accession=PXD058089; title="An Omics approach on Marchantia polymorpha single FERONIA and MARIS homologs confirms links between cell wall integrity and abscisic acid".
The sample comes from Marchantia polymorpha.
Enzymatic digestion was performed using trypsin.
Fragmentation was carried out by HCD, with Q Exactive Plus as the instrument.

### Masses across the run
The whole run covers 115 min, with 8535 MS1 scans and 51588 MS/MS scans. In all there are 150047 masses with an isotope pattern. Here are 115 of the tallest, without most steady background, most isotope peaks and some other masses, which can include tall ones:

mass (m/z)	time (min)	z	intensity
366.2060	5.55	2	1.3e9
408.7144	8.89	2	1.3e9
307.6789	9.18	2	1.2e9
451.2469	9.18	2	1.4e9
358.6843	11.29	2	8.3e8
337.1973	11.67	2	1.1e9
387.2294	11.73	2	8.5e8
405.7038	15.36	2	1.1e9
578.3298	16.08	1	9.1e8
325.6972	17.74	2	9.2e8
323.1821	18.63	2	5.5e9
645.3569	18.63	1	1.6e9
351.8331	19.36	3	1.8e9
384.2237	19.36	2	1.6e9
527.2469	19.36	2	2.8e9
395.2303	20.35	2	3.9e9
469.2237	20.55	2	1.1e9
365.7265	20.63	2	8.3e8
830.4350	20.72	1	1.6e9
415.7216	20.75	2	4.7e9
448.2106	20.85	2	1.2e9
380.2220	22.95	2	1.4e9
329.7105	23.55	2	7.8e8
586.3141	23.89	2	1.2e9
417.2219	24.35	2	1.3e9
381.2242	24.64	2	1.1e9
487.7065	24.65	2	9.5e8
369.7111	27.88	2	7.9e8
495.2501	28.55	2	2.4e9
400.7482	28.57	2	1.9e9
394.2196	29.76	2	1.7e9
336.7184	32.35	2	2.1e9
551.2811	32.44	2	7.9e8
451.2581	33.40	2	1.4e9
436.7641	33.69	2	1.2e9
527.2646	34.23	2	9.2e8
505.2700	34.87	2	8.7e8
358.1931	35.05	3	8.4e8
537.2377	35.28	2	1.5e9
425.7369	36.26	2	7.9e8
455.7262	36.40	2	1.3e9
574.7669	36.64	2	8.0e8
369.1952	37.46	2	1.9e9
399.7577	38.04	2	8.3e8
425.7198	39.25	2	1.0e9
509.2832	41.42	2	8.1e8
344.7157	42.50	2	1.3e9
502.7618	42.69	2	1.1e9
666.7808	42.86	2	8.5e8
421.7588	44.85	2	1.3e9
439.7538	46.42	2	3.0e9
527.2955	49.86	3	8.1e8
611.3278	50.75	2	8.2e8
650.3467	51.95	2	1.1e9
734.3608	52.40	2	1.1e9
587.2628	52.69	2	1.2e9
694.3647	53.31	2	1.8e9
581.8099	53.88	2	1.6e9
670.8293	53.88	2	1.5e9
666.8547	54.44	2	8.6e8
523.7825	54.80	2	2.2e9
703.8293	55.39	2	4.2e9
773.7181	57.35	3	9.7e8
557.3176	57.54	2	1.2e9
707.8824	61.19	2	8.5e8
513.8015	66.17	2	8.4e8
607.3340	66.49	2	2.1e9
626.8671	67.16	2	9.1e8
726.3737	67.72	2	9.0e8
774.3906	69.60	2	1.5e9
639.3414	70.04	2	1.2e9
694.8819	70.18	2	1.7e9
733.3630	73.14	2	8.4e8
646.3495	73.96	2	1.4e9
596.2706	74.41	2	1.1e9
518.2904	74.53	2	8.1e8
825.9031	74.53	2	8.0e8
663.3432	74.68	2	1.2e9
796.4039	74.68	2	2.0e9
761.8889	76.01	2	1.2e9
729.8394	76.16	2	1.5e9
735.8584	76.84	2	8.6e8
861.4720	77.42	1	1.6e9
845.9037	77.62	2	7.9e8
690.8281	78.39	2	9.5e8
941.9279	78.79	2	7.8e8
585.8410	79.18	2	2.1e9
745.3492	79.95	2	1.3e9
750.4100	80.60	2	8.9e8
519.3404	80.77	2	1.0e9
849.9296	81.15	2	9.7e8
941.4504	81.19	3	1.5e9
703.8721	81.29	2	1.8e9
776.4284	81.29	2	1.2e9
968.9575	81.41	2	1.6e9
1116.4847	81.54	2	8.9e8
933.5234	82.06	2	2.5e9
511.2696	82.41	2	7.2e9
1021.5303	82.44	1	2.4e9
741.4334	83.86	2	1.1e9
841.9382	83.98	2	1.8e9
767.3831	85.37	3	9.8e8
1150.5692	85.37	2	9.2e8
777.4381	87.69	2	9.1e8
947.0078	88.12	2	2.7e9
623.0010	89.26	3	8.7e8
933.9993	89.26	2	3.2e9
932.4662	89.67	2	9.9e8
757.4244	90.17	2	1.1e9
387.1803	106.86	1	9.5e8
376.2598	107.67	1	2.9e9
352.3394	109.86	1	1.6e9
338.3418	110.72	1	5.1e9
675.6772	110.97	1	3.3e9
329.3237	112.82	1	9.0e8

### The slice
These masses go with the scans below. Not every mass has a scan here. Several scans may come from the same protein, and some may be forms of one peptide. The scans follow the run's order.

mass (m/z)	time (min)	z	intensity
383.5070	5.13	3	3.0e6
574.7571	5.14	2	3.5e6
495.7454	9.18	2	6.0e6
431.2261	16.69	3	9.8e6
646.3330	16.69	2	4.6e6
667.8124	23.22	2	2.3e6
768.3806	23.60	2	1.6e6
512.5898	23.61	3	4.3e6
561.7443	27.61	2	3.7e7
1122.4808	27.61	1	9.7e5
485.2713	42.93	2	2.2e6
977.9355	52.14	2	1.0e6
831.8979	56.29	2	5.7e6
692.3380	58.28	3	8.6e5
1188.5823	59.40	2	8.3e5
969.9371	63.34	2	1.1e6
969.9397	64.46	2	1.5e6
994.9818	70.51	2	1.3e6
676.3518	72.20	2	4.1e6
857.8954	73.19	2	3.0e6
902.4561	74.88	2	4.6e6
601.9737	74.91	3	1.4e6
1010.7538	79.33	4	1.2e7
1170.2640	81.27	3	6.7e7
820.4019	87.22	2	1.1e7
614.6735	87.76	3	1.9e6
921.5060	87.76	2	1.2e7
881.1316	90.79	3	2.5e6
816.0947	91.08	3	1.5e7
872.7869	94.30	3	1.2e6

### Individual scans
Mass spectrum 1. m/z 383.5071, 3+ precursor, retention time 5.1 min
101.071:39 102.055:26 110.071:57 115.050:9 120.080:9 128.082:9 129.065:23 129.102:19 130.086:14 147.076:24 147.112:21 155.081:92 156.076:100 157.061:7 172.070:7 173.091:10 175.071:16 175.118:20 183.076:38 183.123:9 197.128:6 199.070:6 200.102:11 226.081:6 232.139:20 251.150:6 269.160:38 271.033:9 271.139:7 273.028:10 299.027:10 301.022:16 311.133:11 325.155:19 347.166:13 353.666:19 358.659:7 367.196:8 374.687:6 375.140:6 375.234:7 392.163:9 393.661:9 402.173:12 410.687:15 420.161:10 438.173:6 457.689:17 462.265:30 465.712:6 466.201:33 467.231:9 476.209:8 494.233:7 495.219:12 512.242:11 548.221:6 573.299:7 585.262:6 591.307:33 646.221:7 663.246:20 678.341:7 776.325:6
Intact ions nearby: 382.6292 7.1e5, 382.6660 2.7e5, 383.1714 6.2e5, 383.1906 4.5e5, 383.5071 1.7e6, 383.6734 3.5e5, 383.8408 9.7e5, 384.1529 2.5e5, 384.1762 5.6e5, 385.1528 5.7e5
Proposed sequence: EAQNGHQDLH
Conf.: confident
Competing matches: nothing close
Protein: Deoxyhypusine synthase (AXG93_461s1010, A0A176VDT4)
Fragment matches:
| m/z | ion |
|---|---|
| 156.076 | y1 |
| 269.160 | y2 |
| 512.242 | y4 |
| 325.155 | y5++ |
| 353.666 | y6++ |
| 410.687 | y7++ |
| 251.150 | y2-H2O |
| 494.233 | y4-H2O |
| 495.219 | y4-NH3 |
| 402.173 | y7-NH3++ |
| 465.712 | y8-H2O++ |
| 466.201 | y8-NH3++ |
| 183.076 | b2-H2O |
| 311.133 | b3-H2O |
| 102.055 | a1 |
| 173.091 | a2 |
| 438.173 | GHQD internal |
| 101.071 | imm. Q |
| 110.071 | imm. H |

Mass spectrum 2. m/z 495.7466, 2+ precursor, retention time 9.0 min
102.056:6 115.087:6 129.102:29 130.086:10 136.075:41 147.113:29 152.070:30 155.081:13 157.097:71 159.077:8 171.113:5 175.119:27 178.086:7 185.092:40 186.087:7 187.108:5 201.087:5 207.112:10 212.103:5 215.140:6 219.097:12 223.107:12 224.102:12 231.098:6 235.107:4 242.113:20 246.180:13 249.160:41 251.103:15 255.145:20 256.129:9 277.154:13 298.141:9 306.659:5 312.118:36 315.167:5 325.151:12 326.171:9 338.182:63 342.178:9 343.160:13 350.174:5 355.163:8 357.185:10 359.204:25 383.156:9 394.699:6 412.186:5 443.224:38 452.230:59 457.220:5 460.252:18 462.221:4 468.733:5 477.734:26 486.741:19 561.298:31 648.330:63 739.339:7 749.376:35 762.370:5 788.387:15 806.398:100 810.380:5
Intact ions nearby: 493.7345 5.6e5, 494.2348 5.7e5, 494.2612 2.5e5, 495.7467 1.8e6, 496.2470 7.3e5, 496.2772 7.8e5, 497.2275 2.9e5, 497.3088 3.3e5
Proposed sequence: SPGTSTTPSR
Conf.: confident
Competing matches: nothing close
Protein: MBD domain-containing protein (AXG93_3102s1610, A0A176W8J5)
Fragment matches:
| m/z | ion |
|---|---|
| 175.119 | y1 |
| 359.204 | y3 |
| 460.252 | y4 |
| 561.298 | y5 |
| 648.330 | y6 |
| 749.376 | y7 |
| 806.398 | y8 |
| 452.230 | y9++ |
| 185.092 | b2 |
| 242.113 | b3 |
| 343.160 | b4 |
| 342.178 | y3-NH3 |
| 443.224 | y4-NH3 |
| 788.387 | y8-H2O |
| 394.699 | y8-H2O++ |
| 224.102 | b3-H2O |
| 325.151 | b4-H2O |
| 412.186 | b5-H2O |
| 157.097 | a2 |
| 315.167 | a4 |
| 486.741 | prec-H2O++ |
| 155.081 | PG internal |
| 159.077 | GT internal |
| 256.129 | PGT internal |

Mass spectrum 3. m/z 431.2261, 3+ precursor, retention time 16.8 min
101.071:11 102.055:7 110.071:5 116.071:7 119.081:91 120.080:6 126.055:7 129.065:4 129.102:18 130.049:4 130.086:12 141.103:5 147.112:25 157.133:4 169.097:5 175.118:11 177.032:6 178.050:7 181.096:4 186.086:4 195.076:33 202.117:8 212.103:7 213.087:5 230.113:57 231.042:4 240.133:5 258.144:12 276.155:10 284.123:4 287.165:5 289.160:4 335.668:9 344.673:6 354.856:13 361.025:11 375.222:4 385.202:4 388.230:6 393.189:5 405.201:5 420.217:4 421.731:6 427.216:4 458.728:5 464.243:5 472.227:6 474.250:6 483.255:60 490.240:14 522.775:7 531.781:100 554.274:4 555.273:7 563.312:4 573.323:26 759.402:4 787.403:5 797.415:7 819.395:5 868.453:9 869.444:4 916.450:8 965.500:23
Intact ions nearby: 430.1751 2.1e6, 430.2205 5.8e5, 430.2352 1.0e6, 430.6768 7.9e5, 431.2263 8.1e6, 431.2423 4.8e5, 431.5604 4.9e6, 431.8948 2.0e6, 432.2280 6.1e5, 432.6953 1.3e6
Proposed sequence: TQPPASHPTVEK
Conf.: confident
Competing matches: nothing close
Protein: Uncharacterized protein (AXG93_131s1080, A0A176W003)
Fragment matches:
| m/z | ion |
|---|---|
| 147.112 | y1 |
| 276.155 | y2 |
| 375.222 | y3 |
| 573.323 | y5 |
| 287.165 | y5++ |
| 797.415 | y7 |
| 868.453 | y8 |
| 965.500 | y9 |
| 483.255 | y9++ |
| 531.781 | y10++ |
| 354.856 | y10+++ |
| 230.113 | b2 |
| 129.102 | y1-H2O |
| 130.086 | y1-NH3 |
| 258.144 | y2-H2O |
| 474.250 | y9-H2O++ |
| 522.775 | y10-H2O++ |
| 212.103 | b2-H2O |
| 213.087 | b2-NH3 |
| 202.117 | a2 |
| 141.103 | PA-CO internal |
| 169.097 | PA internal |
| 393.189 | PASH internal |
| 427.216 | PTVE internal |
| 490.240 | PPASH internal |
| 101.071 | imm. Q |
| 102.055 | imm. E |
| 110.071 | imm. H |

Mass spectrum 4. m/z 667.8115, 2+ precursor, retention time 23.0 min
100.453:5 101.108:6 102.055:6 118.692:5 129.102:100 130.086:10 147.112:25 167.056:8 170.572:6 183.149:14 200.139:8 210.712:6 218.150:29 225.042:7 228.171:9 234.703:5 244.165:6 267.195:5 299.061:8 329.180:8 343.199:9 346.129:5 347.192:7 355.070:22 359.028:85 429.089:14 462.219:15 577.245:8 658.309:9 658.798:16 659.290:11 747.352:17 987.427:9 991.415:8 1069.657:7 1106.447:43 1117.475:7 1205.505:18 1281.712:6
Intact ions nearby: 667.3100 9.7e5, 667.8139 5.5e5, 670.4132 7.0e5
Proposed sequence: KVDEDGIDDEAK picked at isotope +1
Conf.: confident
Competing matches: nothing close
Protein: MBD domain-containing protein (AXG93_3102s1610, A0A176W8J5)
Fragment matches:
| m/z | ion |
|---|---|
| 147.112 | y1 |
| 218.150 | y2 |
| 347.192 | y3 |
| 462.219 | y4 |
| 577.245 | y5 |
| 747.352 | y7 |
| 991.415 | y9 |
| 1106.447 | y10 |
| 1205.505 | y11 |
| 228.171 | b2 |
| 343.199 | b3 |
| 987.427 | b9 |
| 129.102 | y1-H2O |
| 130.086 | y1-NH3 |
| 200.139 | y2-H2O |
| 329.180 | y3-H2O |
| 101.108 | a1 |
| 658.309 | prec-H2O++ |
| 658.798 | prec-NH3++ |
| 102.055 | imm. E |

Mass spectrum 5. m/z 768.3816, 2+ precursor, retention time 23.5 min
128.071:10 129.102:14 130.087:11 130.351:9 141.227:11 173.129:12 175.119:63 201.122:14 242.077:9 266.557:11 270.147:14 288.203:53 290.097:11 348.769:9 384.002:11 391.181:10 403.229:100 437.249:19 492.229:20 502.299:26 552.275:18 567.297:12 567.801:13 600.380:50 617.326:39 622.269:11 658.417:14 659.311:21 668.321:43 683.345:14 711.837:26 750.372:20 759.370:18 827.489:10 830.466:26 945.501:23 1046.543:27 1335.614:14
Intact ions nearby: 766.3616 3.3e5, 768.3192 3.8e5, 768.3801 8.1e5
Proposed sequence: LSSDSTDTEPVTKR
Conf.: confident
Competing matches: nothing close
Protein: MBD domain-containing protein (AXG93_3102s1610, A0A176W8J5)
Fragment matches:
| m/z | ion |
|---|---|
| 175.119 | y1 |
| 600.380 | y5 |
| 830.466 | y7 |
| 945.501 | y8 |
| 1046.543 | y9 |
| 567.297 | y10++ |
| 1335.614 | y12 |
| 668.321 | y12++ |
| 711.837 | y13++ |
| 201.122 | b2 |
| 659.311 | y12-H2O++ |
| 270.147 | b3-H2O |
| 173.129 | a2 |
| 759.370 | prec-H2O++ |
| 290.097 | SSD internal |
| 567.801 | y10++ isotope |

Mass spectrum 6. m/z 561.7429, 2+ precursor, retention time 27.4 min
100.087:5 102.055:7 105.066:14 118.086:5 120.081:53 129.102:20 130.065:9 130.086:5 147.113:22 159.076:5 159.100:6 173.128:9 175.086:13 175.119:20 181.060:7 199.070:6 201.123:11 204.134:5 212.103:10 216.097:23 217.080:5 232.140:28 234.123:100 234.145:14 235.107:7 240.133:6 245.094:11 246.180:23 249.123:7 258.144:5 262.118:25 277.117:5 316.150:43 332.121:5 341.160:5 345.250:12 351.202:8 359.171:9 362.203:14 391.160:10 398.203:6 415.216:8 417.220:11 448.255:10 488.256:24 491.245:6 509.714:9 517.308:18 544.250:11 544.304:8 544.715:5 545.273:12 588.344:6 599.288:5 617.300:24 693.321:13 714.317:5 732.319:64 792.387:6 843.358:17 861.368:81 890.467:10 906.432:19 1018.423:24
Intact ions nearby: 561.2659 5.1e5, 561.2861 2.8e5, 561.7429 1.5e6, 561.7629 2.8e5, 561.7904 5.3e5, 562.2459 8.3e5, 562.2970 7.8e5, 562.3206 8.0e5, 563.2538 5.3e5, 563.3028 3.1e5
Proposed sequence: NFEDEANQR
Conf.: confident
Competing matches: nothing close
Protein: UBX domain-containing protein (Mp_7g13780, A0AAF6BZA8)
Fragment matches:
| m/z | ion |
|---|---|
| 175.119 | y1 |
| 417.220 | y3 |
| 488.256 | y4 |
| 617.300 | y5 |
| 732.319 | y6 |
| 861.368 | y7 |
| 262.118 | b2 |
| 391.160 | b3 |
| 599.288 | y5-H2O |
| 714.317 | y6-H2O |
| 843.358 | y7-H2O |
| 245.094 | b2-NH3 |
| 234.123 | a2 |
| 249.123 | FE-CO internal |
| 277.117 | FE internal |
| 102.055 | imm. E |
| 120.081 | imm. F |

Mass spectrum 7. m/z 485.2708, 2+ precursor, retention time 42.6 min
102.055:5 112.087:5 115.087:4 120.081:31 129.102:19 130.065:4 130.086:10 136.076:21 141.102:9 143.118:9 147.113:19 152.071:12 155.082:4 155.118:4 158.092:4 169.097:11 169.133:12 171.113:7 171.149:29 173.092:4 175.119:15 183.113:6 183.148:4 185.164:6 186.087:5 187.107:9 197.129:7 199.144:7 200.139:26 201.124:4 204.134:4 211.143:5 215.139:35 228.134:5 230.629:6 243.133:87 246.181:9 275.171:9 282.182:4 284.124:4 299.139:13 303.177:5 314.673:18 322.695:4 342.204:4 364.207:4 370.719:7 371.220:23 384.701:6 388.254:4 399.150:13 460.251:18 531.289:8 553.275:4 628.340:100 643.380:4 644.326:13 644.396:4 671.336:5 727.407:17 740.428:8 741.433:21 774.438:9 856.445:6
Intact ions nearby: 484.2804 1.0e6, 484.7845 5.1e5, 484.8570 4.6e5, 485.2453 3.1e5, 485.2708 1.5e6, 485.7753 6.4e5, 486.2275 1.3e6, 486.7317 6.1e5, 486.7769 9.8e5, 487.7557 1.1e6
Proposed sequence: IEVPAPTSR
Conf.: probable
Competing matches: nothing close
Protein: Uncharacterized protein (Mp_1g05700, A0AAF6ALW8)
Fragment matches:
| m/z | ion |
|---|---|
| 175.119 | y1 |
| 460.251 | y4 |
| 230.629 | y4++ |
| 531.289 | y5 |
| 628.340 | y6 |
| 314.673 | y6++ |
| 727.407 | y7 |
| 364.207 | y7++ |
| 856.445 | y8 |
| 243.133 | b2 |
| 342.204 | b3 |
| 158.092 | y1-NH3 |
| 215.139 | a2 |
| 141.102 | PA-CO internal |
| 169.097 | PA internal |
| 169.133 | VP-CO internal |
| 197.129 | VP internal |
| 102.055 | imm. E |
| 112.087 | imm. R-NH3 |

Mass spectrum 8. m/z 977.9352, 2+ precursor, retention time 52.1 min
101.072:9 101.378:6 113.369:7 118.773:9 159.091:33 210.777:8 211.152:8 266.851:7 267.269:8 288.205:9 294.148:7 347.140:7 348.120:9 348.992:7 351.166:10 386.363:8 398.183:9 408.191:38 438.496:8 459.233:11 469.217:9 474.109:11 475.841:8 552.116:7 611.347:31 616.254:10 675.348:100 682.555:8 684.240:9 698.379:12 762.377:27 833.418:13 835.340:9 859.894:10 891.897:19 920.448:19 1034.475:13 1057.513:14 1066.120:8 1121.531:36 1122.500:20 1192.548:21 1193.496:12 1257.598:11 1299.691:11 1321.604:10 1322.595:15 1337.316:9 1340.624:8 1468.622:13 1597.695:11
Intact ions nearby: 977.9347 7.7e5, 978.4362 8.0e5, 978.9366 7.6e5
Proposed sequence: ATWGAM[+15.9949]EASNSASPGLGGM[+15.9949]K
Conf.: confident
Competing matches: nothing close
Protein: UBX domain-containing protein (Mp_7g13780, A0AAF6BZA8)
Fragment matches:
| m/z | ion |
|---|---|
| 294.148 | y2 |
| 351.166 | y3 |
| 408.191 | y4 |
| 675.348 | y7 |
| 762.377 | y8 |
| 833.418 | y9 |
| 920.448 | y10 |
| 1034.475 | y11 |
| 1121.531 | y12 |
| 1192.548 | y13 |
| 1321.604 | y14 |
| 1468.622 | y15 |
| 891.897 | y18++ |
| 1193.496 | b12 |
| 611.347 | y7-CH4SO |
| 698.379 | y8-CH4SO |
| 1257.598 | y14-CH4SO |
| 859.894 | y18-CH4SO++ |
| 398.183 | b4-H2O |
| 469.217 | b5-H2O |
| 616.254 | b6-H2O |
| 348.120 | AM[+15.9949]E internal |
| 159.091 | imm. W |

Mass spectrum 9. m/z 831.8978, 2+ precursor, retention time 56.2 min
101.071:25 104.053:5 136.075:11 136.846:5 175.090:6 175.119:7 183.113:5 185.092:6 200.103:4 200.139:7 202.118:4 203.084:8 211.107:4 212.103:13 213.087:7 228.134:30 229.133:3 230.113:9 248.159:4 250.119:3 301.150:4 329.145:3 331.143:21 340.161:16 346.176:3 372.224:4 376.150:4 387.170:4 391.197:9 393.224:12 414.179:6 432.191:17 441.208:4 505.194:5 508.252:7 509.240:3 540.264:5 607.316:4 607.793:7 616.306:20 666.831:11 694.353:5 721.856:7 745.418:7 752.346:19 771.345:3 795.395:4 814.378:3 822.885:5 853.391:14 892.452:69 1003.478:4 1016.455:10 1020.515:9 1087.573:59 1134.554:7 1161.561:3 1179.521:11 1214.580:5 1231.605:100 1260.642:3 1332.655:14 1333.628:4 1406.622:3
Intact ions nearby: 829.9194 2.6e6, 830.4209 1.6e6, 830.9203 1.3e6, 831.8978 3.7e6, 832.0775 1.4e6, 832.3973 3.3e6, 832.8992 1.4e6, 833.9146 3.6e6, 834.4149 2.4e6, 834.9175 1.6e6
Proposed sequence: MAQTPNQPTSVDAFR
Conf.: confident
Competing matches: nothing close
Protein: UBX domain-containing protein (Mp_7g13780, A0AAF6BZA8)
Fragment matches:
| m/z | ion |
|---|---|
| 175.119 | y1 |
| 393.224 | y3 |
| 508.252 | y4 |
| 607.316 | y5 |
| 694.353 | y6 |
| 795.395 | y7 |
| 892.452 | y8 |
| 1020.515 | y9 |
| 1134.554 | y10 |
| 1231.605 | y11 |
| 616.306 | y11++ |
| 1332.655 | y12 |
| 666.831 | y12++ |
| 203.084 | b2 |
| 331.143 | b3 |
| 432.191 | b4 |
| 771.345 | b7 |
| 1003.478 | y9-NH3 |
| 1214.580 | y11-NH3 |
| 607.793 | y11-NH3++ |
| 721.856 | y13-H2O++ |
| 414.179 | b4-H2O |
| 175.090 | a2 |
| 200.103 | AQ internal |
| 202.118 | QT-CO internal |
| 212.103 | PN internal |
| 230.113 | QT internal |
| 301.150 | AQT internal |
| 340.161 | PNQ internal |
| 441.208 | QTPN internal |
| 101.071 | imm. Q |
| 104.053 | imm. M |

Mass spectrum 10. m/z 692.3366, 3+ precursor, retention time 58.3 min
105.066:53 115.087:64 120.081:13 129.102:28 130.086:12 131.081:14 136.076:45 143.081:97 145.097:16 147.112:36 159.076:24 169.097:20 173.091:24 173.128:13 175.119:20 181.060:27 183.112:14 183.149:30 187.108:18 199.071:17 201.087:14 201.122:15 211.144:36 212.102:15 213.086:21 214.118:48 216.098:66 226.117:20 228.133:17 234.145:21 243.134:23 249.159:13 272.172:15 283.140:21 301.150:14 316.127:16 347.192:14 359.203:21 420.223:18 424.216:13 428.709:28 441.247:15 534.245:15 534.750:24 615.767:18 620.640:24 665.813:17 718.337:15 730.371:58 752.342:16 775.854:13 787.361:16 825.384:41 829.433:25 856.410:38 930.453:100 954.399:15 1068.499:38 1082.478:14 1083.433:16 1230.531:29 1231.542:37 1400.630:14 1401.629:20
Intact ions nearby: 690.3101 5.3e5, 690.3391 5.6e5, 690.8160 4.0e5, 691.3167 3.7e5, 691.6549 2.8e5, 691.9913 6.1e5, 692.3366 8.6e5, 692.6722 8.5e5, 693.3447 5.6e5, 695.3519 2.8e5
Proposed sequence: SQPLVDTAGKDEVMQEAEK
Conf.: probable
Competing matches: nothing close
Protein: MBD domain-containing protein (AXG93_3102s1610, A0A176W8J5)
Fragment matches:
| m/z | ion |
|---|---|
| 147.112 | y1 |
| 347.192 | y3 |
| 718.337 | y13++ |
| 775.854 | y14++ |
| 825.384 | y15++ |
| 930.453 | y17++ |
| 620.640 | y17+++ |
| 216.098 | b2 |
| 129.102 | y1-H2O |
| 130.086 | y1-NH3 |
| 199.071 | b2-NH3 |
| 301.150 | GKD internal |

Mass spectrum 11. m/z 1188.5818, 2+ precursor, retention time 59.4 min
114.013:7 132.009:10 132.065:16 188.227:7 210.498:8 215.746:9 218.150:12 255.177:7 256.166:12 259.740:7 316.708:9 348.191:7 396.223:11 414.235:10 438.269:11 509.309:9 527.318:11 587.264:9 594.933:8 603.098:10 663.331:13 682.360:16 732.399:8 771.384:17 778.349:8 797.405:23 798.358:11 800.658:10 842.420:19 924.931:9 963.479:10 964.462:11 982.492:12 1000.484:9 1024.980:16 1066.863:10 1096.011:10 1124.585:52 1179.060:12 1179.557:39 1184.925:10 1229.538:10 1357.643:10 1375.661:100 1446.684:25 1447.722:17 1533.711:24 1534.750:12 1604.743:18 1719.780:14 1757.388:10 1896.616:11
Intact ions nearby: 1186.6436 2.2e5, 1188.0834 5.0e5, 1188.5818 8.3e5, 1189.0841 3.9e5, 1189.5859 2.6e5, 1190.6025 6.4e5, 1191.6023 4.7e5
Proposed sequence: ALAASLEDASAPVSEGKDSTQEAK picked at isotope +1
Conf.: confident
Competing matches: nothing close
Protein: UBX domain-containing protein (Mp_7g13780, A0AAF6BZA8)
Fragment matches:
| m/z | ion |
|---|---|
| 218.150 | y2 |
| 663.331 | y6 |
| 778.349 | y7 |
| 963.479 | y9 |
| 1179.557 | y11 |
| 1375.661 | y13 |
| 1446.684 | y14 |
| 1533.711 | y15 |
| 1719.780 | y17 |
| 924.931 | y18++ |
| 1024.980 | y20++ |
| 1096.011 | y22++ |
| 256.166 | b3 |
| 414.235 | b5 |
| 527.318 | b6 |
| 771.384 | b8 |
| 842.420 | b9 |
| 1000.484 | b11 |
| 1357.643 | y13-H2O |
| 396.223 | b5-H2O |
| 509.309 | b6-H2O |
| 982.492 | b11-H2O |
| 1179.060 | prec-H2O++ |

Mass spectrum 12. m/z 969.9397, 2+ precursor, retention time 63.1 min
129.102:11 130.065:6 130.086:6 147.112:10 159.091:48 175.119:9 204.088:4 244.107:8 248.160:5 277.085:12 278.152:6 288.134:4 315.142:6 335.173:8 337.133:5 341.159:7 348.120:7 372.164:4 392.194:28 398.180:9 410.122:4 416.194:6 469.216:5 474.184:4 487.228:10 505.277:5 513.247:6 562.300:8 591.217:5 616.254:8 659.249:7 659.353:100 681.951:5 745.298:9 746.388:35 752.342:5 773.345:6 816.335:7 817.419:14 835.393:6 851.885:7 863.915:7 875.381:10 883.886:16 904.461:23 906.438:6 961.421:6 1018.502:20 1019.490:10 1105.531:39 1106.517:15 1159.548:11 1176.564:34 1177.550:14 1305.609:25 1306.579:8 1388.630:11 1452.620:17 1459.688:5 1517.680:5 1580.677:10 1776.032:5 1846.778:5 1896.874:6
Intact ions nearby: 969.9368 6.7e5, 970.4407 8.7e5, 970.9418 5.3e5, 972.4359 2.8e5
Relative to scan 8, the neutral mass is about 15.99 Da lighter. Shifted by that mass: that scan's y2 to 278.152, y3 to 335.173, y4 to 392.194, y7 to 659.353, y8 to 746.388.
Proposed sequence: ATWGAM[+15.9949]EASNSASPGLGGMK
Conf.: confident
Competing matches: nothing close
Protein: UBX domain-containing protein (Mp_7g13780, A0AAF6BZA8)
Fragment matches:
| m/z | ion |
|---|---|
| 147.112 | y1 |
| 278.152 | y2 |
| 335.173 | y3 |
| 392.194 | y4 |
| 505.277 | y5 |
| 562.300 | y6 |
| 659.353 | y7 |
| 746.388 | y8 |
| 817.419 | y9 |
| 904.461 | y10 |
| 1018.502 | y11 |
| 1105.531 | y12 |
| 1176.564 | y13 |
| 1305.609 | y14 |
| 1452.620 | y15 |
| 1580.677 | y17 |
| 883.886 | y18++ |
| 416.194 | b4 |
| 487.228 | b5 |
| 129.102 | y1-H2O |
| 130.086 | y1-NH3 |
| 1159.548 | y13-NH3 |
| 1459.688 | y16-CH4SO |
| 875.381 | y18-NH3++ |
| 341.159 | b3-H2O |
| 398.180 | b4-H2O |
| 469.216 | b5-H2O |
| 616.254 | b6-H2O |
| 745.298 | b7-H2O |
| 816.335 | b8-H2O |
| 961.421 | prec-NH3++ |
| 244.107 | WG internal |
| 277.085 | M[+15.9949]E internal |
| 288.134 | TW internal |
| 315.142 | WGA internal |
| 348.120 | AM[+15.9949]E internal |
| 513.247 | PGLGGM internal |
| 159.091 | imm. W |

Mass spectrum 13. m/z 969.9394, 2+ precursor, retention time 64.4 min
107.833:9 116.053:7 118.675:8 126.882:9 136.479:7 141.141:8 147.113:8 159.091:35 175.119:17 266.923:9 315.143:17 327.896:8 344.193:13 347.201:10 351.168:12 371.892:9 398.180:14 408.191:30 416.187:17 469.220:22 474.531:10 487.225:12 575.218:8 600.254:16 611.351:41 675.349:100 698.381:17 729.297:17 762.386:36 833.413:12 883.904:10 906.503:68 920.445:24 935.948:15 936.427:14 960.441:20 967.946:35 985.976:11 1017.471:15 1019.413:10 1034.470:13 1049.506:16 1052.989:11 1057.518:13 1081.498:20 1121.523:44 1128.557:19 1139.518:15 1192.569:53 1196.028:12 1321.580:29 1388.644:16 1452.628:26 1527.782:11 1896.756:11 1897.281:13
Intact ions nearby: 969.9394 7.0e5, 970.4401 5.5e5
Same precursor as scan 12. A modification may sit on another residue here, which would move the fragments between the two sites. The peaks in common include scan 12's b4, b5, y1, y15 and y18++.
Proposed sequence: ATWGAMEASNSASPGLGGM[+15.9949]K
Conf.: confident
Competing matches: nothing close
Protein: UBX domain-containing protein (Mp_7g13780, A0AAF6BZA8)
Fragment matches:
| m/z | ion |
|---|---|
| 147.113 | y1 |
| 351.168 | y3 |
| 408.191 | y4 |
| 675.349 | y7 |
| 762.386 | y8 |
| 833.413 | y9 |
| 920.445 | y10 |
| 1121.523 | y12 |
| 1192.569 | y13 |
| 1321.580 | y14 |
| 1452.628 | y15 |
| 883.904 | y18++ |
| 416.187 | b4 |
| 487.225 | b5 |
| 1019.413 | b10 |
| 344.193 | y4-CH4SO |
| 611.351 | y7-CH4SO |
| 698.381 | y8-CH4SO |
| 1017.471 | y11-NH3 |
| 1057.518 | y12-CH4SO |
| 1128.557 | y13-CH4SO |
| 1388.644 | y15-CH4SO |
| 398.180 | b4-H2O |
| 469.220 | b5-H2O |
| 600.254 | b6-H2O |
| 729.297 | b7-H2O |
| 315.143 | WGA internal |
| 159.091 | imm. W |

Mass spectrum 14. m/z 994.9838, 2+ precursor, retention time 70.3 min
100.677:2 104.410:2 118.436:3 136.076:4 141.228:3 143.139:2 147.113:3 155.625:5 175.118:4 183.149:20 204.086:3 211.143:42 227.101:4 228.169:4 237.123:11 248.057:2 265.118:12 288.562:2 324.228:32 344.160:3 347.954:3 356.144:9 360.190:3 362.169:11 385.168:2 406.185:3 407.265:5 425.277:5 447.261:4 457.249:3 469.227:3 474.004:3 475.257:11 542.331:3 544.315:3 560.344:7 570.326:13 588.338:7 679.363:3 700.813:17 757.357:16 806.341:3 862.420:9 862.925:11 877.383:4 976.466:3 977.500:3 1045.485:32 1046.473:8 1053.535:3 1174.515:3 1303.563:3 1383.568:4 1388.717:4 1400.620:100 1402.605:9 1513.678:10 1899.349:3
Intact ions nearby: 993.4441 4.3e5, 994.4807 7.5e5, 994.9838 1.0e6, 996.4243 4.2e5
Proposed sequence: TYPILPEEPAANNTAAC[+57.0215]R picked at isotope +1
Conf.: confident
Competing matches: nothing close
Protein: UBX domain-containing protein (Mp_7g13780, A0AAF6BZA8)
Fragment matches:
| m/z | ion |
|---|---|
| 175.118 | y1 |
| 406.185 | y3 |
| 877.383 | y8 |
| 1045.485 | y10 |
| 1174.515 | y11 |
| 1303.563 | y12 |
| 1400.620 | y13 |
| 700.813 | y13++ |
| 757.357 | y14++ |
| 862.420 | y16++ |
| 265.118 | b2 |
| 362.169 | b3 |
| 475.257 | b4 |
| 588.338 | b5 |
| 344.160 | b3-H2O |
| 457.249 | b4-H2O |
| 570.326 | b5-H2O |
| 237.123 | a2 |
| 447.261 | a4 |
| 560.344 | a5 |
| 183.149 | PI-CO internal |
| 211.143 | PI internal |
| 227.101 | PE internal |
| 324.228 | PIL internal |
| 356.144 | PEE internal |
| 469.227 | LPEE internal |
| 679.363 | PILPEE internal |
| 136.076 | imm. Y |
| 862.925 | y16++ isotope |

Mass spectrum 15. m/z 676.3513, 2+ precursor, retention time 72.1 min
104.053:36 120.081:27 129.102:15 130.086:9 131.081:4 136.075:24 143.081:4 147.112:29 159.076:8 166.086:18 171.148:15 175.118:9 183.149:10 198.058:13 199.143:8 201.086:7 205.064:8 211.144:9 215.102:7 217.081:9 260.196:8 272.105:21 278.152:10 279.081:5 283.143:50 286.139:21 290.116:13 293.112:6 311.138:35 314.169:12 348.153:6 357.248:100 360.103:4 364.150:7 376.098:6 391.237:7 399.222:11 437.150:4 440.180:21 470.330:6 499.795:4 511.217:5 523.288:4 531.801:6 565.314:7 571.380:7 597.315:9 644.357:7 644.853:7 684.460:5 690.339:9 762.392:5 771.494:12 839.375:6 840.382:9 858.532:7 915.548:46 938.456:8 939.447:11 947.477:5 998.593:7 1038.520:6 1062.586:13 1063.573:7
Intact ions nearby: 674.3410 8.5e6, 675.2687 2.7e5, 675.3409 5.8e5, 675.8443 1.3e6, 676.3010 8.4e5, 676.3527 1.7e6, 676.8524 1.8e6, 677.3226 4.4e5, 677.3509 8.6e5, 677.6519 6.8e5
Proposed sequence: ASMM[+15.9949]GSSLTIPIK
Conf.: confident
Competing matches: nothing close
Protein: Secondary thiamine-phosphate synthase enzyme (Mp_1g22760, A0AAF6AT81)
Fragment matches:
| m/z | ion |
|---|---|
| 147.112 | y1 |
| 260.196 | y2 |
| 357.248 | y3 |
| 470.330 | y4 |
| 571.380 | y5 |
| 684.460 | y6 |
| 771.494 | y7 |
| 858.532 | y8 |
| 915.548 | y9 |
| 1062.586 | y10 |
| 597.315 | y11++ |
| 159.076 | b2 |
| 290.116 | b3 |
| 437.150 | b4 |
| 129.102 | y1-H2O |
| 130.086 | y1-NH3 |
| 565.314 | y11-CH4SO++ |
| 272.105 | b3-H2O |
| 131.081 | a2 |
| 183.149 | IP-CO internal |
| 205.064 | M[+15.9949]G internal |
| 211.144 | IP internal |
| 279.081 | MM[+15.9949] internal |
| 104.053 | imm. M |

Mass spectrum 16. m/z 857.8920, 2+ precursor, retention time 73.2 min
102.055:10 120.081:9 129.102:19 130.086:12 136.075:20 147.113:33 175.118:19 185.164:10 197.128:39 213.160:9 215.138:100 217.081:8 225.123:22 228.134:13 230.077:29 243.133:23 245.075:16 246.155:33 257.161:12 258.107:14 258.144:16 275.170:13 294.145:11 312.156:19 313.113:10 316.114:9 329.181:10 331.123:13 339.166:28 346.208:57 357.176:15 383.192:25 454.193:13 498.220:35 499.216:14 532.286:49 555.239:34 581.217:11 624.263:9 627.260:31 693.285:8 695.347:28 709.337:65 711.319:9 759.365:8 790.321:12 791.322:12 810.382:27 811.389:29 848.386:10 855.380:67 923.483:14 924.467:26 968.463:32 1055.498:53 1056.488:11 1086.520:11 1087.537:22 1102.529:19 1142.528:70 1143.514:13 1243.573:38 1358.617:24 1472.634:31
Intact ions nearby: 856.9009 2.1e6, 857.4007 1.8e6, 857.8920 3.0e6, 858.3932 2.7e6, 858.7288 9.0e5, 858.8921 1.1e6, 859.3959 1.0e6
Proposed sequence: EINDTSSIC[+57.0215]YWAQK
Conf.: confident
Competing matches: nothing close
Protein: Deoxyhypusine synthase (AXG93_461s1010, A0A176VDT4)
Fragment matches:
| m/z | ion |
|---|---|
| 147.113 | y1 |
| 275.170 | y2 |
| 346.208 | y3 |
| 532.286 | y4 |
| 695.347 | y5 |
| 855.380 | y6 |
| 968.463 | y7 |
| 1055.498 | y8 |
| 1142.528 | y9 |
| 1243.573 | y10 |
| 1472.634 | y12 |
| 243.133 | b2 |
| 357.176 | b3 |
| 129.102 | y1-H2O |
| 130.086 | y1-NH3 |
| 257.161 | y2-H2O |
| 258.144 | y2-NH3 |
| 225.123 | b2-H2O |
| 339.166 | b3-H2O |
| 454.193 | b4-H2O |
| 555.239 | b5-H2O |
| 102.055 | a1 |
| 215.138 | a2 |
| 329.181 | a3 |
| 217.081 | DT internal |
| 228.134 | IN internal |
| 230.077 | ND internal |
| 313.113 | NDT-H2O internal |
| 331.123 | NDT internal |
| 581.217 | C[+57.0215]YWA internal |
| 136.075 | imm. Y |

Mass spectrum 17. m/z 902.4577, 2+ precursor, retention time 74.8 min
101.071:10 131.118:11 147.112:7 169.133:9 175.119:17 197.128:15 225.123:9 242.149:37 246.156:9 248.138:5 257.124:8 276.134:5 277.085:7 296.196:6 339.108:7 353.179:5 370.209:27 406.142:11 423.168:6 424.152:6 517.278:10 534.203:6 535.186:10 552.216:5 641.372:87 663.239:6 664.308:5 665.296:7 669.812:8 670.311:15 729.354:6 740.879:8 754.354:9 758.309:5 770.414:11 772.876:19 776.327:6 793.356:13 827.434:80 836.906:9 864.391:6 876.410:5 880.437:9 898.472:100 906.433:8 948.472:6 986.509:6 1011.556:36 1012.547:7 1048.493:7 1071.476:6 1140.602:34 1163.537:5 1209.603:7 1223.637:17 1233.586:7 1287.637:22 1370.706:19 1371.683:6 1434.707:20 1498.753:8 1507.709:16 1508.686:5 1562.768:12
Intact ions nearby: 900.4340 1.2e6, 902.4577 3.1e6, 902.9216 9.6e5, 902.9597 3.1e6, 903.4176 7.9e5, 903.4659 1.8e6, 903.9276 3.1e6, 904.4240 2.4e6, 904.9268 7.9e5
Proposed sequence: IQQFM[+15.9949]EIAGEPANLAR
Conf.: confident
Competing matches: nothing close
Protein: UBX domain-containing protein (Mp_7g13780, A0AAF6BZA8)
Fragment matches:
| m/z | ion |
|---|---|
| 175.119 | y1 |
| 246.156 | y2 |
| 641.372 | y6 |
| 770.414 | y7 |
| 827.434 | y8 |
| 898.472 | y9 |
| 1011.556 | y10 |
| 1140.602 | y11 |
| 1287.637 | y12 |
| 1434.707 | y13 |
| 1562.768 | y14 |
| 242.149 | b2 |
| 370.209 | b3 |
| 517.278 | b4 |
| 664.308 | b5 |
| 793.356 | b6 |
| 906.433 | b7 |
| 1163.537 | b10 |
| 1223.637 | y12-CH4SO |
| 1370.706 | y13-CH4SO |
| 772.876 | y14-H2O++ |
| 836.906 | y15-H2O++ |
| 225.123 | b2-NH3 |
| 353.179 | b3-NH3 |
| 729.354 | b6-CH4SO |
| 776.327 | b6-NH3 |
| 248.138 | QF-CO internal |
| 257.124 | QQ internal |
| 276.134 | QF internal |
| 277.085 | M[+15.9949]E internal |
| 406.142 | FM[+15.9949]E-H2O internal |
| 423.168 | QFM[+15.9949] internal |
| 424.152 | FM[+15.9949]E internal |
| 101.071 | imm. Q |

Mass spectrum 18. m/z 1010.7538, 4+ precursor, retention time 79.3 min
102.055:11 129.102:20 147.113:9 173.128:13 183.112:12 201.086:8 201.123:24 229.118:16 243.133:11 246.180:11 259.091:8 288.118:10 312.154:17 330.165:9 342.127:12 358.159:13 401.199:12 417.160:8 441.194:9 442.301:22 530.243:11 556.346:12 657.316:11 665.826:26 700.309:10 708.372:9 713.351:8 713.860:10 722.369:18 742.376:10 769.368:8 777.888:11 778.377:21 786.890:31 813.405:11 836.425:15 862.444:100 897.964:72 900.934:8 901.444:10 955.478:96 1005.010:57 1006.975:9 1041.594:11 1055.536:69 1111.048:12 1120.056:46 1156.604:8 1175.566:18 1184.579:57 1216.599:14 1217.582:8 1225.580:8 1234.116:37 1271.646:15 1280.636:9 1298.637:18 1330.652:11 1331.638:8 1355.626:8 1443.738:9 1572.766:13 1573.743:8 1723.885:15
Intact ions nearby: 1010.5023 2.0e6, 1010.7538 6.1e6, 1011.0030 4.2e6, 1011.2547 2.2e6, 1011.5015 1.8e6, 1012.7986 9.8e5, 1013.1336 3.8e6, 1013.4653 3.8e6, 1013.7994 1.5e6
Proposed sequence: LSEAETSLKQENLEVEETVDAPQNLDDKEVENPVVK picked at isotope +1
Conf.: confident
Competing matches: nothing close
Protein: MBD domain-containing protein (AXG93_3102s1610, A0A176W8J5)
Fragment matches:
| m/z | ion |
|---|---|
| 147.113 | y1 |
| 246.180 | y2 |
| 173.128 | y3++ |
| 442.301 | y4 |
| 556.346 | y5 |
| 1041.594 | y9 |
| 1271.646 | y11 |
| 1723.885 | y15 |
| 862.444 | y15++ |
| 897.964 | y16++ |
| 955.478 | y17++ |
| 1005.010 | y18++ |
| 1055.536 | y19++ |
| 1120.056 | y20++ |
| 1184.579 | y21++ |
| 1234.116 | y22++ |
| 1298.637 | y23++ |
| 201.123 | b2 |
| 330.165 | b3 |
| 401.199 | b4 |
| 530.243 | b5 |
| 1216.599 | b11 |
| 1330.652 | b12 |
| 665.826 | b12++ |
| 1443.738 | b13 |
| 722.369 | b13++ |
| 1572.766 | b14 |
| 786.890 | b14++ |
| 836.425 | b15++ |
| 129.102 | y1-H2O |
| 1111.048 | y20-H2O++ |
| 1175.566 | y21-H2O++ |
| 183.112 | b2-H2O |
| 312.154 | b3-H2O |
| 700.309 | b7-H2O |
| 813.405 | b8-H2O |
| 657.316 | b12-NH3++ |
| 713.860 | b13-NH3++ |
| 777.888 | b14-H2O++ |
| 778.377 | b14-NH3++ |
| 1006.975 | b18-H2O++ |
| 201.086 | EA internal |
| 229.118 | EV internal |
| 243.133 | LE internal |
| 259.091 | EE internal |
| 288.118 | SEA internal |
| 358.159 | EVE internal |
| 417.160 | SEAE internal |
| 102.055 | imm. E |

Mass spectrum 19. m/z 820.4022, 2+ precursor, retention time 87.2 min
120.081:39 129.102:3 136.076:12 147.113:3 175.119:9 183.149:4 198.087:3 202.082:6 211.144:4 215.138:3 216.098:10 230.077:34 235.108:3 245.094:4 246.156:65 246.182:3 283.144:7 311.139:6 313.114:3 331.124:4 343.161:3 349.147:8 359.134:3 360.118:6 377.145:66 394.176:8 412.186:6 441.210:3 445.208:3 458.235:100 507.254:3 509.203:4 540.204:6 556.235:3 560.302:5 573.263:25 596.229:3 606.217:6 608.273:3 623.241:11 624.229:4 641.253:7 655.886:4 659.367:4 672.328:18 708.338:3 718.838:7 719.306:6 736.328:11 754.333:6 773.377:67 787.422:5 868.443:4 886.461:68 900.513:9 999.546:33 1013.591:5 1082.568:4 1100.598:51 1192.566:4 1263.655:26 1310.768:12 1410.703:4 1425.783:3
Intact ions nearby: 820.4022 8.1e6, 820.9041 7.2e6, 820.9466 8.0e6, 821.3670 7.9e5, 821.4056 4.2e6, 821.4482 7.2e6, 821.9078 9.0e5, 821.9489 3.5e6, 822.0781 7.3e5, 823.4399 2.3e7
Proposed sequence: NDFYTLLTVDPDAR
Conf.: confident
Competing matches: nothing close
Protein: Uncharacterized protein (Mp_1g05700, A0AAF6ALW8)
Fragment matches:
| m/z | ion |
|---|---|
| 175.119 | y1 |
| 246.156 | y2 |
| 458.235 | y4 |
| 573.263 | y5 |
| 672.328 | y6 |
| 773.377 | y7 |
| 886.461 | y8 |
| 999.546 | y9 |
| 1100.598 | y10 |
| 1263.655 | y11 |
| 230.077 | b2 |
| 377.145 | b3 |
| 540.204 | b4 |
| 641.253 | b5 |
| 754.333 | b6 |
| 441.210 | y4-NH3 |
| 556.235 | y5-NH3 |
| 868.443 | y8-H2O |
| 359.134 | b3-H2O |
| 360.118 | b3-NH3 |
| 623.241 | b5-H2O |
| 624.229 | b5-NH3 |
| 736.328 | b6-H2O |
| 202.082 | a2 |
| 349.147 | a3 |
| 215.138 | TL internal |
| 283.144 | FY-CO internal |
| 311.139 | FY internal |
| 394.176 | FYT-H2O internal |
| 412.186 | FYT internal |
| 120.081 | imm. F |
| 136.076 | imm. Y |
Likely co-fragmented peptide: NTDPLSLLQVGQEVK, charge 2, m/z 820.95; its peaks: y1 147.113, b2 216.098, y2 246.182, b3 331.124, y5 560.302, y6 659.367, y8 900.513, y9 1013.591, y12 1310.768, y13 1425.783

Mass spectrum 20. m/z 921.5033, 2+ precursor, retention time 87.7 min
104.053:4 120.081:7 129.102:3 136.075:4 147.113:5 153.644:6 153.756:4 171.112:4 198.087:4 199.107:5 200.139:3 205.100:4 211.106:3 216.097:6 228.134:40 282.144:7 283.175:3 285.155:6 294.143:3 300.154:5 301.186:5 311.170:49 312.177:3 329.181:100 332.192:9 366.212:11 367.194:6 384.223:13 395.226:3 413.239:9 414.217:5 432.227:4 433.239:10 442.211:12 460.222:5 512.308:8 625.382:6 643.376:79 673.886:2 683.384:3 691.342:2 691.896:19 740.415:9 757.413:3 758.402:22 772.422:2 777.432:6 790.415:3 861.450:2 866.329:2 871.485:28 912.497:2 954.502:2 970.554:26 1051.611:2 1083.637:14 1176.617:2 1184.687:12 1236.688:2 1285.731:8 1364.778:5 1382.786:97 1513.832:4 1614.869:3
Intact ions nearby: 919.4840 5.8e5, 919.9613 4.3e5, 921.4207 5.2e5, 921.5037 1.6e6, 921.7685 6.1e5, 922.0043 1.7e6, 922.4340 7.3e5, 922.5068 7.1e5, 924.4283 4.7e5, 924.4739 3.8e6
Proposed sequence: LNTMPTTLVLDPLTGQK
Conf.: confident
Competing matches: nothing close
Protein: UBX domain-containing protein (Mp_7g13780, A0AAF6BZA8)
Fragment matches:
| m/z | ion |
|---|---|
| 147.113 | y1 |
| 332.192 | y3 |
| 433.239 | y4 |
| 643.376 | y6 |
| 758.402 | y7 |
| 871.485 | y8 |
| 970.554 | y9 |
| 1083.637 | y10 |
| 1184.687 | y11 |
| 1285.731 | y12 |
| 1382.786 | y13 |
| 691.896 | y13++ |
| 1513.832 | y14 |
| 757.413 | y14++ |
| 1614.869 | y15 |
| 228.134 | b2 |
| 329.181 | b3 |
| 460.222 | b4 |
| 129.102 | y1-H2O |
| 1364.778 | y13-H2O |
| 683.384 | y13-NH3++ |
| 211.106 | b2-NH3 |
| 311.170 | b3-H2O |
| 442.211 | b4-H2O |
| 954.502 | b9-NH3 |
| 200.139 | a2 |
| 301.186 | a3 |
| 432.227 | a4 |
| 912.497 | prec-H2O++ |
| 171.112 | PT-CO internal |
| 198.087 | NT-H2O internal |
| 199.107 | PT internal |
| 216.097 | NT internal |
| 282.144 | PTT-H2O internal |
| 300.154 | PTT internal |
| 413.239 | PTTL internal |
| 512.308 | PTTLV internal |
| 104.053 | imm. M |

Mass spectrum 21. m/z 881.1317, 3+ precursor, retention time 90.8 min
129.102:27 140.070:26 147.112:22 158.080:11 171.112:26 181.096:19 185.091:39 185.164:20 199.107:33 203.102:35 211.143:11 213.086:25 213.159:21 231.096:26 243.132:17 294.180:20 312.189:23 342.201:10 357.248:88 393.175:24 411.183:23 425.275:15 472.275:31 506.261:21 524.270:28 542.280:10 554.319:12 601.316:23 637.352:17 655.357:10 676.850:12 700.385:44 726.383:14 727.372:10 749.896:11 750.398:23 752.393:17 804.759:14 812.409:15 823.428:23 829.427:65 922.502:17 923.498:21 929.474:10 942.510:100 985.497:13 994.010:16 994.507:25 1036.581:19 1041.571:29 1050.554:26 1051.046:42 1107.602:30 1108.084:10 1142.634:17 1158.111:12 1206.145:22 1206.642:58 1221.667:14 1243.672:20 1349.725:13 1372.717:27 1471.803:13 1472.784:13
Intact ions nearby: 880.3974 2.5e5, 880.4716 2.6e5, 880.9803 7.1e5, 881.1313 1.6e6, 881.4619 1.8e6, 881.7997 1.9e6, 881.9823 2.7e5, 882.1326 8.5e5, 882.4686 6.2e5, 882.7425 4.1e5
Proposed sequence: ETPTLIEEEKVETTVLEVEDPLK
Conf.: confident
Competing matches: nothing close
Protein: MBD domain-containing protein (AXG93_3102s1610, A0A176W8J5)
Fragment matches:
| m/z | ion |
|---|---|
| 147.112 | y1 |
| 357.248 | y3 |
| 472.275 | y4 |
| 601.316 | y5 |
| 700.385 | y6 |
| 829.427 | y7 |
| 942.510 | y8 |
| 1041.571 | y9 |
| 1142.634 | y10 |
| 1243.672 | y11 |
| 1372.717 | y12 |
| 994.010 | y17++ |
| 1050.554 | y18++ |
| 1206.145 | y21++ |
| 231.096 | b2 |
| 542.280 | b5 |
| 655.357 | b6 |
| 129.102 | y1-H2O |
| 985.497 | y17-NH3++ |
| 213.086 | b2-H2O |
| 411.183 | b4-H2O |
| 524.270 | b5-H2O |
| 637.352 | b6-H2O |
| 203.102 | a2 |
| 171.112 | TP-CO internal |
| 181.096 | TP-H2O internal |
| 199.107 | TP internal |
| 211.143 | PL internal |
| 243.132 | IE internal |
| 294.180 | PTL-H2O internal |
| 312.189 | PTL internal |
| 425.275 | PTLI internal |
| 554.319 | PTLIE internal |
| 994.507 | y17++ isotope |
| 1051.046 | y18++ isotope |
| 1206.642 | y21++ isotope |
Likely co-fragmented peptide: VIEAGANALVAGSAVYGAK, charge 2, m/z 880.98; its peaks: b2 213.159, b3 342.201, y8 752.393, y9 823.428, y10 922.502

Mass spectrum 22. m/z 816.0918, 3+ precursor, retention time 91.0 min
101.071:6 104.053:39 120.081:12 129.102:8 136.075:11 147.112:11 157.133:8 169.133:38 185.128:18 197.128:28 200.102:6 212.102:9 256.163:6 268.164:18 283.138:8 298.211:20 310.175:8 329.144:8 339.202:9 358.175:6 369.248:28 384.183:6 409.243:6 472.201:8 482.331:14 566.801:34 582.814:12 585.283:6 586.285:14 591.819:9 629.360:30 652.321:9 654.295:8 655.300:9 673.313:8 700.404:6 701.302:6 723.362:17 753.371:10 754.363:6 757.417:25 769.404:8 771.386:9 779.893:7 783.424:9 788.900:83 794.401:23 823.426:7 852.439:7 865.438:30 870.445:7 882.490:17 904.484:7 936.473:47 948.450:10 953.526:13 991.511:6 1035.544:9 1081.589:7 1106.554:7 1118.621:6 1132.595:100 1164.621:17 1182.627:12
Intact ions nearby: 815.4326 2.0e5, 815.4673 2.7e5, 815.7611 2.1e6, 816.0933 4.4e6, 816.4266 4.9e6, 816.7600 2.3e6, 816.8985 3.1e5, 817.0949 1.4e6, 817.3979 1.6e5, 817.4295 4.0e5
Proposed sequence: VNDLETVVPPYLDSFGAPSAQVK
Conf.: probable
Competing matches: nothing close
Protein: Uncharacterized protein (Mp_1g05700, A0AAF6ALW8)
Fragment matches:
| m/z | ion |
|---|---|
| 147.112 | y1 |
| 629.360 | y6 |
| 700.404 | y7 |
| 757.417 | y8 |
| 904.484 | y9 |
| 991.511 | y10 |
| 1106.554 | y11 |
| 788.900 | y15++ |
| 329.144 | b3 |
| 771.386 | b7 |
| 870.445 | b8 |
| 129.102 | y1-H2O |
| 779.893 | y15-H2O++ |
| 753.371 | b7-H2O |
| 754.363 | b7-NH3 |
| 852.439 | b8-H2O |
| 358.175 | PPY internal |
| 384.183 | PSAQ internal |
| 472.201 | NDLE internal |
| 586.285 | PPYLD internal |
| 673.313 | PPYLDS internal |
| 101.071 | imm. Q |
| 120.081 | imm. F |
| 136.075 | imm. Y |
Likely co-fragmented peptide: LALALGDEVAQTMPVAAAANEVYK, charge 3, m/z 815.76; its peaks: b2 185.128, b3 298.211, y2 310.175, b4 369.248, y3 409.243, b5 482.331, y6 723.362, b8 783.424, y7 794.401, y8 865.438, b9 882.490, y9 936.473, b10 953.526, y10 1035.544, b11 1081.589, y11 1132.595, b12 1182.627

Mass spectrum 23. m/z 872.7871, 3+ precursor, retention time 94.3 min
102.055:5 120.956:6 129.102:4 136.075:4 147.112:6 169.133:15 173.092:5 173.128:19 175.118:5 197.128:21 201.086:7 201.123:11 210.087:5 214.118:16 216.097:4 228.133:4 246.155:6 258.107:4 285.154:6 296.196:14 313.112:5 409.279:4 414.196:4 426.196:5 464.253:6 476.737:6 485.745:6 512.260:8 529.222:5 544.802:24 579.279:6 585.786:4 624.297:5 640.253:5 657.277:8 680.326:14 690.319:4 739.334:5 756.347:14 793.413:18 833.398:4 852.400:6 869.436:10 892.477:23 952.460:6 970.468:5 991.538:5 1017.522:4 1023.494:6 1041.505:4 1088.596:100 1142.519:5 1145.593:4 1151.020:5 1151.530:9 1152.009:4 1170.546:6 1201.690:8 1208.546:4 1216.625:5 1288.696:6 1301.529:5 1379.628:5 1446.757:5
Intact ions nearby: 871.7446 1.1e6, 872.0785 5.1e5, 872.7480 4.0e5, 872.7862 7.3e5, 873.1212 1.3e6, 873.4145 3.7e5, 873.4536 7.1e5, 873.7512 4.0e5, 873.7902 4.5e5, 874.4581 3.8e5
Proposed sequence: VNAEDQVLTAEGTSLPVVITDSVMK
Conf.: confident
Competing matches: nothing close
Protein: MBD domain-containing protein (AXG93_3102s1610, A0A176W8J5)
Fragment matches:
| m/z | ion |
|---|---|
| 147.112 | y1 |
| 464.253 | y4 |
| 579.279 | y5 |
| 680.326 | y6 |
| 793.413 | y7 |
| 892.477 | y8 |
| 991.538 | y9 |
| 1088.596 | y10 |
| 544.802 | y10++ |
| 1201.690 | y11 |
| 1288.696 | y12 |
| 214.118 | b2 |
| 285.154 | b3 |
| 414.196 | b4 |
| 529.222 | b5 |
| 657.277 | b6 |
| 756.347 | b7 |
| 869.436 | b8 |
| 970.468 | b9 |
| 1041.505 | b10 |
| 1170.546 | b11 |
| 129.102 | y1-H2O |
| 640.253 | b6-NH3 |
| 852.400 | b8-NH3 |
| 952.460 | b9-H2O |
| 1023.494 | b10-H2O |
| 169.133 | PV-CO internal |
| 173.092 | TA internal |
| 173.128 | SL-CO internal |
| 197.128 | PV internal |
| 201.086 | AE internal |
| 201.123 | SL internal |
| 228.133 | QV internal |
| 258.107 | AEG internal |
| 296.196 | PVV internal |
| 409.279 | LPVV internal |
| 102.055 | imm. E |

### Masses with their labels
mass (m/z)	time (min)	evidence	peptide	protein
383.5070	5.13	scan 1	EAQNGHQDLH	Deoxyhypusine synthase (A0A176VDT4)
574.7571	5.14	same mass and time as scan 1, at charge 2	EAQNGHQDLH	Deoxyhypusine synthase (A0A176VDT4)
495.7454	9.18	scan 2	SPGTSTTPSR	MBD domain-containing protein (A0A176W8J5)
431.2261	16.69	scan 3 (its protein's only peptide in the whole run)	TQPPASHPTVEK	Uncharacterized protein (A0A176W003) (rests on one peptide)
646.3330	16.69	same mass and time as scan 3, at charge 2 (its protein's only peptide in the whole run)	TQPPASHPTVEK	Uncharacterized protein (A0A176W003) (rests on one peptide)
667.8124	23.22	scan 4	KVDEDGIDDEAK picked at isotope +1	MBD domain-containing protein (A0A176W8J5)
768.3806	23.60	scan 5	LSSDSTDTEPVTKR	MBD domain-containing protein (A0A176W8J5)
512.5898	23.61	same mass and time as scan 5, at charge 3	LSSDSTDTEPVTKR	MBD domain-containing protein (A0A176W8J5)
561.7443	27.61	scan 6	NFEDEANQR	UBX domain-containing protein (A0AAF6BZA8)
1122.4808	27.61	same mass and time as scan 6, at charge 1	NFEDEANQR	UBX domain-containing protein (A0AAF6BZA8)
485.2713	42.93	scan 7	IEVPAPTSR	Uncharacterized protein (A0AAF6ALW8)
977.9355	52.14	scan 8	ATWGAM[+15.9949]EASNSASPGLGGM[+15.9949]K	UBX domain-containing protein (A0AAF6BZA8)
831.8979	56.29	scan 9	MAQTPNQPTSVDAFR	UBX domain-containing protein (A0AAF6BZA8)
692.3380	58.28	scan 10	SQPLVDTAGKDEVMQEAEK	MBD domain-containing protein (A0A176W8J5)
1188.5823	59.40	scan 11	ALAASLEDASAPVSEGKDSTQEAK picked at isotope +1	UBX domain-containing protein (A0AAF6BZA8)
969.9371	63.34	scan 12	ATWGAM[+15.9949]EASNSASPGLGGMK	UBX domain-containing protein (A0AAF6BZA8)
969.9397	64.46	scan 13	ATWGAMEASNSASPGLGGM[+15.9949]K	UBX domain-containing protein (A0AAF6BZA8)
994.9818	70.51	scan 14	TYPILPEEPAANNTAAC[+57.0215]R picked at isotope +1	UBX domain-containing protein (A0AAF6BZA8)
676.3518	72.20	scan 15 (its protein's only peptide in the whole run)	ASMM[+15.9949]GSSLTIPIK	Secondary thiamine-phosphate synthase enzyme (A0AAF6AT81) (rests on one peptide)
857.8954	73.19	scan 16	EINDTSSIC[+57.0215]YWAQK	Deoxyhypusine synthase (A0A176VDT4)
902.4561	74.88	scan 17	IQQFM[+15.9949]EIAGEPANLAR	UBX domain-containing protein (A0AAF6BZA8)
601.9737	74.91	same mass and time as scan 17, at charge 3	IQQFM[+15.9949]EIAGEPANLAR	UBX domain-containing protein (A0AAF6BZA8)
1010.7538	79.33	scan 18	LSEAETSLKQENLEVEETVDAPQNLDDKEVENPVVK picked at isotope +1	MBD domain-containing protein (A0A176W8J5)
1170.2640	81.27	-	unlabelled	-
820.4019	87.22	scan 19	NDFYTLLTVDPDAR	Uncharacterized protein (A0AAF6ALW8)
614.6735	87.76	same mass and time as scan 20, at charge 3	LNTMPTTLVLDPLTGQK	UBX domain-containing protein (A0AAF6BZA8)
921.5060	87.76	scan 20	LNTMPTTLVLDPLTGQK	UBX domain-containing protein (A0AAF6BZA8)
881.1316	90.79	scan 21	ETPTLIEEEKVETTVLEVEDPLK	MBD domain-containing protein (A0A176W8J5)
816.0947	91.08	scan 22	VNDLETVVPPYLDSFGAPSAQVK	Uncharacterized protein (A0AAF6ALW8)
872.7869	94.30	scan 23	VNAEDQVLTAEGTSLPVVITDSVMK	MBD domain-containing protein (A0A176W8J5)

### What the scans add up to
- Scans 1 and 16: 2 peptides of Deoxyhypusine synthase (AXG93_461s1010, A0A176VDT4). These scans cover residues 214-227 and 370-379 of its 379 residues.
- Scans 2, 4, 5, 10, 18, 21 and 23: 7 peptides of MBD domain-containing protein (AXG93_3102s1610, A0A176W8J5). These scans cover residues 96-109, 122-131, 136-154, 182-193, 233-280 and 293-328 of its 840 residues.
- Scans 6, 8, 9, 11, 12, 13, 14, 17 and 20: 7 peptides of UBX domain-containing protein (Mp_7g13780, A0AAF6BZA8). These scans cover residues 12-27, 122-165, 252-268, 337-360 and 385-402 of its 478 residues.
- Scans 7, 19 and 22: 3 peptides of Uncharacterized protein (Mp_1g05700, A0AAF6ALW8). These scans cover residues 57-79, 118-131 and 193-201 of its 231 residues.